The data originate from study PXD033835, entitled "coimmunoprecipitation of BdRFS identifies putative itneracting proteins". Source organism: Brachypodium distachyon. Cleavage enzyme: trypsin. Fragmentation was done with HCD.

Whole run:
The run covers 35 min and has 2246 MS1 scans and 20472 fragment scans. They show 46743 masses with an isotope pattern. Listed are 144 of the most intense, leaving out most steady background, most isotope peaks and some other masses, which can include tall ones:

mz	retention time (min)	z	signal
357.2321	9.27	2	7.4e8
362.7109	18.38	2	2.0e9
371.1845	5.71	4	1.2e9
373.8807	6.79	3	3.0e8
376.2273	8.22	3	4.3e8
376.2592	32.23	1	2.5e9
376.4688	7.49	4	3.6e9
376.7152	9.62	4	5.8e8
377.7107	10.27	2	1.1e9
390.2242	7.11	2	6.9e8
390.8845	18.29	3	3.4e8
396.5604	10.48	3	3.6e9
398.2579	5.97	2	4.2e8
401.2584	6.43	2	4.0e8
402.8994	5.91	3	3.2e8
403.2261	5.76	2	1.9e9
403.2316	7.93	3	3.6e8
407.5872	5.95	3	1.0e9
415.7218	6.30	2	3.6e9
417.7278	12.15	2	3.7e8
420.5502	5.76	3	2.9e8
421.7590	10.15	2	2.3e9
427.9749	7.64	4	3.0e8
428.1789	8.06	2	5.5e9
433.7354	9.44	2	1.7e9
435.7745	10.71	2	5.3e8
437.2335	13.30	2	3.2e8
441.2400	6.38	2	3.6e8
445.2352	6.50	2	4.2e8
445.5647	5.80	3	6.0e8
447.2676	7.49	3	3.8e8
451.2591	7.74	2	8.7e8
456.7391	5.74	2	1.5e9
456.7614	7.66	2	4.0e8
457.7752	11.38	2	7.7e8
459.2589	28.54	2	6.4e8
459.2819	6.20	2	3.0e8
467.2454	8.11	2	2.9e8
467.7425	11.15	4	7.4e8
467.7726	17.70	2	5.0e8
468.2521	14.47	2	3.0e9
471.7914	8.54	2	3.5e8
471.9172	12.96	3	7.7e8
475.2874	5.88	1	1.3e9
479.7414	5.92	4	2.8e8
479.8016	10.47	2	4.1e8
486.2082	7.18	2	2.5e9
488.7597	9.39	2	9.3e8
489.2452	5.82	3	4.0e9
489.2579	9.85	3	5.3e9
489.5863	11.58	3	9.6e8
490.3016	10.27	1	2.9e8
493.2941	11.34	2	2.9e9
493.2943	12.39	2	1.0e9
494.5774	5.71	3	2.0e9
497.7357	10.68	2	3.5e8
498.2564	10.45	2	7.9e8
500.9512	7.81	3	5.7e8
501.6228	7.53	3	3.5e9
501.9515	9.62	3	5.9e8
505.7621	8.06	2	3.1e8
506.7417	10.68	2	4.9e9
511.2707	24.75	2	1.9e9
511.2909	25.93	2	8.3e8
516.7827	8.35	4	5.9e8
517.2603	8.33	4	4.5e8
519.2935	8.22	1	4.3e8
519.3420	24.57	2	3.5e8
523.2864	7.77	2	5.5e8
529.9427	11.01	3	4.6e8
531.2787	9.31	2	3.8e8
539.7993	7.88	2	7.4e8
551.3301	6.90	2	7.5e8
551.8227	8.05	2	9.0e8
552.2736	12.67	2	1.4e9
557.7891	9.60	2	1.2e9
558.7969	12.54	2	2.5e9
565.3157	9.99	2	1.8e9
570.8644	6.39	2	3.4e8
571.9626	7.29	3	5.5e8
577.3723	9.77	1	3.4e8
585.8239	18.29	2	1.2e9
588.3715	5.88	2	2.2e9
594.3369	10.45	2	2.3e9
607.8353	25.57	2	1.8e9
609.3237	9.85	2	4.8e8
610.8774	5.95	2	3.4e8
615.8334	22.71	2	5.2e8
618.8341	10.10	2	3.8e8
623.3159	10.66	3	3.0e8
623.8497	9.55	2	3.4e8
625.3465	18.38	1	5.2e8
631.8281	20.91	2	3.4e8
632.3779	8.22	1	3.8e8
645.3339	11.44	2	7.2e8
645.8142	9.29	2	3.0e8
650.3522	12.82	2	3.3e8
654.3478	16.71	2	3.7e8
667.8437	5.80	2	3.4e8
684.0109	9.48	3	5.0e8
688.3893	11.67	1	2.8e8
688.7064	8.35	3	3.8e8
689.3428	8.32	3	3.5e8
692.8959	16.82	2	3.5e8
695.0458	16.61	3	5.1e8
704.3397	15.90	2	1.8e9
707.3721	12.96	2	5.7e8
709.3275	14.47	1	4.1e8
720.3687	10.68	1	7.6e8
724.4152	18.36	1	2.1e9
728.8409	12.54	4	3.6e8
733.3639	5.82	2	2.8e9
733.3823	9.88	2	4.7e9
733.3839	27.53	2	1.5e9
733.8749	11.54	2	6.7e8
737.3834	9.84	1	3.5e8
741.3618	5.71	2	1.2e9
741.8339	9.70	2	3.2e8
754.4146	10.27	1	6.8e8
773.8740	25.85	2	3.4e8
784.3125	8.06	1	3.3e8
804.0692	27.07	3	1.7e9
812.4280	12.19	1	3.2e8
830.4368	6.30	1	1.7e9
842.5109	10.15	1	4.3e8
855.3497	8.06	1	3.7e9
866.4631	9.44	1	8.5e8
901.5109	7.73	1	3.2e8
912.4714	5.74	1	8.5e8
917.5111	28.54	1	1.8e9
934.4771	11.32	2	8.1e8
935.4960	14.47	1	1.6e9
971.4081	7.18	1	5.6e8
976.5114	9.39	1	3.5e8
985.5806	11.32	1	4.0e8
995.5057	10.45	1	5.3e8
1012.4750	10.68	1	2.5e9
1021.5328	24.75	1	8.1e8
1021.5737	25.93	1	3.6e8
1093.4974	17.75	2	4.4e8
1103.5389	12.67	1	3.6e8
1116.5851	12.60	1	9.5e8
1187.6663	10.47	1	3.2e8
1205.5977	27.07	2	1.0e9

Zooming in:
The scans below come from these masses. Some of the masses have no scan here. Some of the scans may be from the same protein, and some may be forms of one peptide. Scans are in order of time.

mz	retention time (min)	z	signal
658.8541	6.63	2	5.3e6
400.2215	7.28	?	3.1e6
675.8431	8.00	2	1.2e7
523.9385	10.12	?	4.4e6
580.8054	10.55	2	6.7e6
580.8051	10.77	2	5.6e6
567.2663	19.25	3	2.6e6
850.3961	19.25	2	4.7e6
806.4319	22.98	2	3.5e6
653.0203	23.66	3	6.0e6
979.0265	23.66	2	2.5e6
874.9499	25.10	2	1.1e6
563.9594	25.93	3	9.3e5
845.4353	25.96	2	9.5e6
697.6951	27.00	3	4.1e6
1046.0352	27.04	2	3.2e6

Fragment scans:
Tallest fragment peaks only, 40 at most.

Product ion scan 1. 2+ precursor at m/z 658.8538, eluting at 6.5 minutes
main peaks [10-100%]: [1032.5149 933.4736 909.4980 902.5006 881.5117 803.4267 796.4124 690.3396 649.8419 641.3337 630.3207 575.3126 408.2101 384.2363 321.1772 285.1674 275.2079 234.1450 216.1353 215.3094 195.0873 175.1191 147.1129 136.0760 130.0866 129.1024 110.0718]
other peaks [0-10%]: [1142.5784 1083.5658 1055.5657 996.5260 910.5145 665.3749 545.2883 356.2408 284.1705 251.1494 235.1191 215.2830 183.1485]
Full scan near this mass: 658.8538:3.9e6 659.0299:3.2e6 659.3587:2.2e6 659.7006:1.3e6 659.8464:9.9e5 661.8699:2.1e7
Peptide: RNLPPSMISSSK, probability 99%
Source protein: Glucose-1-phosphate adenylyltransferase (LOC100839765, I1GNL6)
Matched peaks: 129.1024 -> y1-H2O; 147.1129 -> y1; 796.4124 -> b7; 649.8419 -> precursor-H2O++; 408.2101 -> y4; 234.1450 -> y2; 321.1772 -> y3; 130.0866 -> y1-NH3; 384.2363 -> b3; 933.4736 -> y9; 909.4980 -> b8; 216.1353 -> y2-H2O; 1142.5784 -> y11-H2O; 665.3749 -> b6; 1083.5658 -> b10; 996.5260 -> b9; 1055.5657 -> a10; 356.2408 -> a3

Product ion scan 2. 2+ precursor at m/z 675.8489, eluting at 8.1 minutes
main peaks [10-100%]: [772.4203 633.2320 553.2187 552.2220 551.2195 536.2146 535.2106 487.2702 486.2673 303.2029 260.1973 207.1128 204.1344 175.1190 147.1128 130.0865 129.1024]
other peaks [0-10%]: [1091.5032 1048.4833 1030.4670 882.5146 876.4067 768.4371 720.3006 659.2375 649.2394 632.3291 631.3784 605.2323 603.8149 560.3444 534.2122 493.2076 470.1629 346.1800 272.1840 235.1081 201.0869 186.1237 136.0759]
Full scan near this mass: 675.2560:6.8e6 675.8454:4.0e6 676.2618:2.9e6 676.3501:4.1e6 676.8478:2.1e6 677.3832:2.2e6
Peptide: SFSEKPKGDDLK, probability 85%
Source protein: Glucose-1-phosphate adenylyltransferase (LOC100839765, I1GNL6)
Matched peaks: 129.1024 -> y1-H2O; 147.1128 -> y1; 207.1128 -> a2; 772.4203 -> y7; 130.0865 -> y1-NH3; 260.1973 -> y2; 235.1081 -> b2; 632.3291 -> y11++; 1091.5032 -> b10

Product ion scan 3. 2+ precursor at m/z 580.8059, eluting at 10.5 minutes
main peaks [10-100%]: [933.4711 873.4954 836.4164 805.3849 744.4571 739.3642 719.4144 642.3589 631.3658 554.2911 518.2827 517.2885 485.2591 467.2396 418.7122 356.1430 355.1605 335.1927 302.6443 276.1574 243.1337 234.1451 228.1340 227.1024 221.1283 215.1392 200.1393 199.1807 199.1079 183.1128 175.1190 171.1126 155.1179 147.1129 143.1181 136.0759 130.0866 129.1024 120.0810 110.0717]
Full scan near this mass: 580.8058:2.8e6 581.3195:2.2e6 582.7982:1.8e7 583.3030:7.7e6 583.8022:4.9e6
Compared with scan 1, the neutral mass is about 156.10 Da lighter. Shared peaks include scan 1's y1, y2 and y9. Shifted by that mass: scan 1's b3 to 228.1340 (b2 here).
Peptide: NLPPSMISSSK, probability 99%
Source protein: Glucose-1-phosphate adenylyltransferase (LOC100839765, I1GNL6)
Matched peaks: 200.1393 -> a2; 129.1024 -> y1-H2O; 467.2396 -> y9++; 933.4711 -> y9; 147.1129 -> y1; 836.4164 -> y8; 130.0866 -> y1-NH3; 418.7122 -> y8++; 228.1340 -> b2; 234.1451 -> y2; 739.3642 -> y7

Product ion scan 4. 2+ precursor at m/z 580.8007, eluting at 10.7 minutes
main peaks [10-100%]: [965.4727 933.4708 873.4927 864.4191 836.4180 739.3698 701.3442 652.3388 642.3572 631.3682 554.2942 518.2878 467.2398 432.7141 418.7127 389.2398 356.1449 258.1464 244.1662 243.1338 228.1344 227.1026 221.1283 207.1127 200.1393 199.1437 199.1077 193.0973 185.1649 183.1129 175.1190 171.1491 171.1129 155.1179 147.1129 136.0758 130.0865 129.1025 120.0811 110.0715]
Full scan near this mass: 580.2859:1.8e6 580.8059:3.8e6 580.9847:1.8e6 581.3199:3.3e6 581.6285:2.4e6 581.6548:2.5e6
Same precursor as scan 3 and at about the same time. Recurring here: that scan's b2, y1, y7, y8, y8++, y9 and y9++.
Peptide: NLPPSMISSSK, probability 90%
Source protein: Glucose-1-phosphate adenylyltransferase (LOC100839765, I1GNL6)
Matched peaks: 200.1393 -> a2; 467.2398 -> y9++; 129.1025 -> y1-H2O; 933.4708 -> y9; 836.4180 -> y8; 147.1129 -> y1; 418.7127 -> y8++; 130.0865 -> y1-NH3; 228.1344 -> b2; 739.3698 -> y7; 652.3388 -> y6

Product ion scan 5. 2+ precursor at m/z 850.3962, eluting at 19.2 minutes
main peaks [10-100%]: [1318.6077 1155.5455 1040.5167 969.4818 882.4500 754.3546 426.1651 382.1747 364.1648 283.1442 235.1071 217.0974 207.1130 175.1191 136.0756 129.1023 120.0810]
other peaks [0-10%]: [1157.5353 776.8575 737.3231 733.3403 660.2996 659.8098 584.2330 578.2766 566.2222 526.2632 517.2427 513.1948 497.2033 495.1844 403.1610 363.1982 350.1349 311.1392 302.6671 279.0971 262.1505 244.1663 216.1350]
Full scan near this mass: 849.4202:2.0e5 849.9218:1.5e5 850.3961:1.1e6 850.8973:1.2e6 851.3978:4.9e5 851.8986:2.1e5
Peptide: FSFYDASKPMYTSR, probability 99%
Source protein: Glucose-1-phosphate adenylyltransferase (LOC100839765, I1GNL6)
Matched peaks: 754.3546 -> y6; 120.0810 -> F immonium; 1155.5455 -> y10; 364.1648 -> b3-H2O; 969.4818 -> y8; 1040.5167 -> y9; 235.1071 -> b2; 882.4500 -> y7; 1318.6077 -> y11; 207.1130 -> a2; 426.1651 -> FYD internal; 136.0756 -> Y immonium; 175.1191 -> y1; 283.1442 -> FY-CO internal; 217.0974 -> b2-H2O; 382.1747 -> b3; 733.3403 -> y12++; 659.8098 -> y11++; 216.1350 -> SK internal; 363.1982 -> y3; 350.1349 -> YDA internal; 311.1392 -> FY internal; 513.1948 -> SFYD internal; 776.8575 -> y13++; 279.0971 -> YD internal; 526.2632 -> y4; 262.1505 -> y2; 578.2766 -> y10++; 737.3231 -> y6-NH3; 497.2033 -> FYDA internal

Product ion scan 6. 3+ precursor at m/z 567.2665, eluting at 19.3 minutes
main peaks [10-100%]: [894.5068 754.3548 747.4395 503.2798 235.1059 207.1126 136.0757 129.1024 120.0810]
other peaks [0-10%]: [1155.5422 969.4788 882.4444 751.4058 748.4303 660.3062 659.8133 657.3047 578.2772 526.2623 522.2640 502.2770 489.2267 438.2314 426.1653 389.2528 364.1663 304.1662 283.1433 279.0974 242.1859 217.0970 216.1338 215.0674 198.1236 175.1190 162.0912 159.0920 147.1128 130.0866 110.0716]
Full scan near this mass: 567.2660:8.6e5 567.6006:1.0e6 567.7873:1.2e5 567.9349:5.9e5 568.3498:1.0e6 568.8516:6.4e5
Same neutral mass as scan 5, in a different charge state and at about the same time. Shared peaks include scan 5's y1, y4, y6, y7, y8, y10, y10++ and y11++.
Peptide: FSFYDASKPMYTSR, probability 99%
Source protein: Glucose-1-phosphate adenylyltransferase (LOC100839765, I1GNL6)
Matched peaks: 120.0810 -> F immonium; 754.3548 -> y6; 136.0757 -> Y immonium; 207.1126 -> a2; 235.1059 -> b2; 216.1338 -> SK internal; 175.1190 -> y1; 578.2772 -> y10++; 279.0974 -> YD internal; 426.1653 -> FYD internal; 969.4788 -> y8; 659.8133 -> y11++; 1155.5422 -> y10; 526.2623 -> y4; 882.4444 -> y7; 364.1663 -> b3-H2O; 657.3047 -> y5; 198.1236 -> SK-H2O internal; 217.0970 -> b2-H2O

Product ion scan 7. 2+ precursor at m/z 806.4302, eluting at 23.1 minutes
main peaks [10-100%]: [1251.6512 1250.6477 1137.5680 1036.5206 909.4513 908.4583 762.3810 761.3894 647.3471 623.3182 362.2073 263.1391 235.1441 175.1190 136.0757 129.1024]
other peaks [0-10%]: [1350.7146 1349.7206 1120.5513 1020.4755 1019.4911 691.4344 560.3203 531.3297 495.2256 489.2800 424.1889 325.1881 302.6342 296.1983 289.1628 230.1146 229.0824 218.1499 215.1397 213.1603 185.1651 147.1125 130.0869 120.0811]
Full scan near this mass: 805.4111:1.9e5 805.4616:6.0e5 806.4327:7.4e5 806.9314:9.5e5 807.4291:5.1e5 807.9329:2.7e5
Peptide: VYVLTQFNSASLNR, probability 99%
Source protein: Glucose-1-phosphate adenylyltransferase (LOC100839765, I1GNL6)
Matched peaks: 263.1391 -> b2; 235.1441 -> a2; 362.2073 -> b3; 136.0757 -> Y immonium; 1137.5680 -> y10; 908.4583 -> y8; 647.3471 -> y6; 1036.5206 -> y9; 1251.6512 -> y11 13C; 1250.6477 -> y11; 175.1190 -> y1; 761.3894 -> y7; 489.2800 -> y4; 185.1651 -> VL-CO internal; 213.1603 -> VL internal; 1350.7146 -> y12 13C; 560.3203 -> y5; 120.0811 -> F immonium; 1349.7206 -> y12; 289.1628 -> y2; 230.1146 -> TQ internal; 215.1397 -> LT internal; 1019.4911 -> y9-NH3

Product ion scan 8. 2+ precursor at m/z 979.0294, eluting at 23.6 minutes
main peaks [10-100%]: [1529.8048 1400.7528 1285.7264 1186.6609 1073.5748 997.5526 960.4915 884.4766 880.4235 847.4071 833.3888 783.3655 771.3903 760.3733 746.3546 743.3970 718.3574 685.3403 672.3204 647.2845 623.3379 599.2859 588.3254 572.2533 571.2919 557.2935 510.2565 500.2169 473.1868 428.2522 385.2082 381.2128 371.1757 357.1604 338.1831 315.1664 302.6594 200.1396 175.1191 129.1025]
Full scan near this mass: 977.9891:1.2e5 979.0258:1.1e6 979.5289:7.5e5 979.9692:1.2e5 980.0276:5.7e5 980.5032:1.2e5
Peptide: AKDIEDVIILSGDHLYR, probability 99%
Source protein: Glucose-1-phosphate adenylyltransferase (LOC100839765, I1GNL6)
Matched peaks: 1186.6609 -> y10; 1073.5748 -> y9; 960.4915 -> y8; 588.3254 -> y4; 847.4071 -> y7; 315.1664 -> b3; 771.3903 -> b7; 1529.8048 -> y13; 1400.7528 -> y12; 884.4766 -> b8; 760.3733 -> y6; 672.3204 -> b6; 1285.7264 -> y11; 175.1191 -> y1; 428.2522 -> b4; 200.1396 -> b2; 997.5526 -> b9; 557.2935 -> b5; 473.1868 -> DIED internal; 338.1831 -> y2; 743.3970 -> a7; 685.3403 -> y5-H2O

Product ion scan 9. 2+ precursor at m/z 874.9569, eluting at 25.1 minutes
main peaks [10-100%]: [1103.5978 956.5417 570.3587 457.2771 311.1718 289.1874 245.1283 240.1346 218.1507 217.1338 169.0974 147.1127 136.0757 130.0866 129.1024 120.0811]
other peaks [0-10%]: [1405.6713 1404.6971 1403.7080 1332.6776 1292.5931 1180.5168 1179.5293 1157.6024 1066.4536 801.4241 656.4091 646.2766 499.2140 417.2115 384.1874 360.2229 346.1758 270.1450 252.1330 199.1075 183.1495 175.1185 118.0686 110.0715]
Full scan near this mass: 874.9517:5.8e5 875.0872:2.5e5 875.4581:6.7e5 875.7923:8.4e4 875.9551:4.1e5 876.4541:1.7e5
Peptide: FPTANDFGSEIIPAAAK, probability 90%
Source protein: Glucose-1-phosphate adenylyltransferase (LOC100839765, I1GNL6)
Matched peaks: 457.2771 -> y5; 129.1024 -> y1-H2O; 120.0811 -> F immonium; 147.1127 -> y1; 240.1346 -> PAA internal; 311.1718 -> PAAA internal; 217.1338 -> a2; 218.1507 -> y2; 245.1283 -> b2; 130.0866 -> y1-NH3; 956.5417 -> y10; 289.1874 -> y3; 570.3587 -> y6; 169.0974 -> PA internal; 1103.5978 -> y11; 646.2766 -> b6; 346.1758 -> b3; 199.1075 -> PT internal; 499.2140 -> PTAND internal; 1179.5293 -> b11; 801.4241 -> y16++; 252.1330 -> PTA-H2O internal; 1332.6776 -> y13; 270.1450 -> PTA internal; 1403.7080 -> y14; 1066.4536 -> b10; 1292.5931 -> b12; 360.2229 -> y4; 417.2115 -> b4; 384.1874 -> PTAN internal

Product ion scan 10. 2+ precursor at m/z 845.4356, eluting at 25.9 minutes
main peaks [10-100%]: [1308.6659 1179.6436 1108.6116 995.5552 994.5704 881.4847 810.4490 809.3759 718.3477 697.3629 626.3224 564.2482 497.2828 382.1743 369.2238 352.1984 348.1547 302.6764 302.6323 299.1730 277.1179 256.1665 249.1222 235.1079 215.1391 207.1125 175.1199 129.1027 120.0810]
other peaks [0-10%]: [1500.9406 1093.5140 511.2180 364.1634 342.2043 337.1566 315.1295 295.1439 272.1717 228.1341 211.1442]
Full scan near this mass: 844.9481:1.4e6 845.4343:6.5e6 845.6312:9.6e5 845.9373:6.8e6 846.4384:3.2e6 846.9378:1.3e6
Peptide: SFFEANLALAEQPPR, probability 99%
Source protein: Glucose-1-phosphate adenylyltransferase (LOC100839765, I1GNL6)
Matched peaks: 369.2238 -> y3; 881.4847 -> y8; 120.0810 -> F immonium; 697.3629 -> y6; 810.4490 -> y7; 207.1125 -> a2; 235.1079 -> b2; 277.1179 -> FE internal; 1108.6116 -> y10; 497.2828 -> y4; 994.5704 -> y9; 1179.6436 -> y11; 175.1199 -> y1; 256.1665 -> ALA internal; 626.3224 -> y5; 348.1547 -> FEA internal; 382.1743 -> b3; 352.1984 -> y3-NH3; 249.1222 -> FE-CO internal; 809.3759 -> b7; 299.1730 -> ANL internal; 564.2482 -> b5-H2O; 228.1341 -> NL internal; 295.1439 -> FF internal; 511.2180 -> b4; 315.1295 -> EAN internal; 364.1634 -> b3-H2O; 272.1717 -> y2

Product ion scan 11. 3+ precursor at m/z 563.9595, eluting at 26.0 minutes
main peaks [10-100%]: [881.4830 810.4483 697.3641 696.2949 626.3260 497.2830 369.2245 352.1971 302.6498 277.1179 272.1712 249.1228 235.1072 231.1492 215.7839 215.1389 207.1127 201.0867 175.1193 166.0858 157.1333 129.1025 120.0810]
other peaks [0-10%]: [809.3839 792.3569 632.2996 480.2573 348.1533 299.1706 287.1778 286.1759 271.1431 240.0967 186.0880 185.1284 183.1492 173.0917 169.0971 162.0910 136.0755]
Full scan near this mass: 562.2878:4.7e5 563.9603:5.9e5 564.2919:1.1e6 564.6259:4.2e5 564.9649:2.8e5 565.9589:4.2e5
Same neutral mass as scan 10, at another charge and at about the same time. The peaks in common include that scan's y1, y2, y3, y4, y5, y6, y7 and y8.
Peptide: SFFEANLALAEQPPR, probability 99%
Source protein: Glucose-1-phosphate adenylyltransferase (LOC100839765, I1GNL6)
Matched peaks: 207.1127 -> a2; 120.0810 -> F immonium; 369.2245 -> y3; 697.3641 -> y6; 810.4483 -> y7; 497.2830 -> y4; 626.3260 -> y5; 277.1179 -> FE internal; 235.1072 -> b2; 175.1193 -> y1; 352.1971 -> y3-NH3; 881.4830 -> y8; 249.1228 -> FE-CO internal; 157.1333 -> LA-CO internal; 696.2949 -> b6; 272.1712 -> y2; 201.0867 -> EA internal; 185.1284 -> LA internal; 299.1706 -> ANL internal; 348.1533 -> FEA internal; 173.0917 -> EA-CO internal; 792.3569 -> b7-NH3; 809.3839 -> b7; 186.0880 -> AN internal; 480.2573 -> y4-NH3

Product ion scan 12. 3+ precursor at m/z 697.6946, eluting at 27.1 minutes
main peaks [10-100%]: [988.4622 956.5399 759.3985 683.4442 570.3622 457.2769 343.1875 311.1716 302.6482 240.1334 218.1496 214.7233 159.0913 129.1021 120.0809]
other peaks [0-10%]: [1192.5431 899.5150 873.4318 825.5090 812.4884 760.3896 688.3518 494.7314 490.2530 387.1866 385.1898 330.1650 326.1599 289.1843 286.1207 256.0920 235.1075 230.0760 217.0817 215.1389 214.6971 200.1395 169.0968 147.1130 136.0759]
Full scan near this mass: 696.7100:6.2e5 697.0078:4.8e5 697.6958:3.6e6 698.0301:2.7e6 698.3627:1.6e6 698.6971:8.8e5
Against scan 9, this peptide measures about 342.16 Da heavier. Recurring here: that scan's y1, y2, y3, y5, y6 and y10. Moved by the same mass: that scan's b3 to 688.3518 (b5 here).
Peptide: WRFPTANDFGSEIIPAAAK, probability 99%
Source protein: Glucose-1-phosphate adenylyltransferase (LOC100839765, I1GNL6)
Matched peaks: 457.2769 -> y5; 120.0809 -> F immonium; 988.4622 -> b8; 570.3622 -> y6; 683.4442 -> y7; 956.5399 -> y10; 311.1716 -> PAAA internal; 240.1334 -> PAA internal; 129.1021 -> y1-H2O; 343.1875 -> b2; 759.3985 -> b6; 218.1496 -> y2; 159.0913 -> W immonium; 812.4884 -> y8; 289.1843 -> y3; 147.1130 -> y1; 326.1599 -> b2-NH3; 217.0817 -> SE internal; 688.3518 -> b5; 899.5150 -> y9; 230.0760 -> ND internal; 490.2530 -> b3; 387.1866 -> GSEI internal; 873.4318 -> b7; 1192.5431 -> b10; 494.7314 -> b8++; 169.0968 -> PA internal; 330.1650 -> SEI internal; 200.1395 -> y2-H2O

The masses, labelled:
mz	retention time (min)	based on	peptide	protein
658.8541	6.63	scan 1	RNLPPSMISSSK	Glucose-1-phosphate adenylyltransferase (I1GNL6)
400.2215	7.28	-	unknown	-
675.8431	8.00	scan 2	SFSEKPKGDDLK	Glucose-1-phosphate adenylyltransferase (I1GNL6)
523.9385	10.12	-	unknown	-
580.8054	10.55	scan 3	NLPPSMISSSK	Glucose-1-phosphate adenylyltransferase (I1GNL6)
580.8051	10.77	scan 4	NLPPSMISSSK	Glucose-1-phosphate adenylyltransferase (I1GNL6)
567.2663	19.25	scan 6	FSFYDASKPMYTSR	Glucose-1-phosphate adenylyltransferase (I1GNL6)
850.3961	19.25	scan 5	FSFYDASKPMYTSR	Glucose-1-phosphate adenylyltransferase (I1GNL6)
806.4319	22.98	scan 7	VYVLTQFNSASLNR	Glucose-1-phosphate adenylyltransferase (I1GNL6)
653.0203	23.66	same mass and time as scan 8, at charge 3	AKDIEDVIILSGDHLYR	Glucose-1-phosphate adenylyltransferase (I1GNL6)
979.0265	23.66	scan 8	AKDIEDVIILSGDHLYR	Glucose-1-phosphate adenylyltransferase (I1GNL6)
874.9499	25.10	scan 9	FPTANDFGSEIIPAAAK	Glucose-1-phosphate adenylyltransferase (I1GNL6)
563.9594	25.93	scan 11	SFFEANLALAEQPPR	Glucose-1-phosphate adenylyltransferase (I1GNL6)
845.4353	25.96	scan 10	SFFEANLALAEQPPR	Glucose-1-phosphate adenylyltransferase (I1GNL6)
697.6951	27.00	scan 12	WRFPTANDFGSEIIPAAAK	Glucose-1-phosphate adenylyltransferase (I1GNL6)
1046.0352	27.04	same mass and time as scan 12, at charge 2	WRFPTANDFGSEIIPAAAK	Glucose-1-phosphate adenylyltransferase (I1GNL6)

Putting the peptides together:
- Scans 1, 2, 3, 4, 5, 6, 7, 8, 9, 10, 11 and 12: 9 peptides of Glucose-1-phosphate adenylyltransferase (LOC100839765, I1GNL6). These scans cover residues 120-133, 188-204, 249-260, 301-319 and 340-380 of its 504 residues.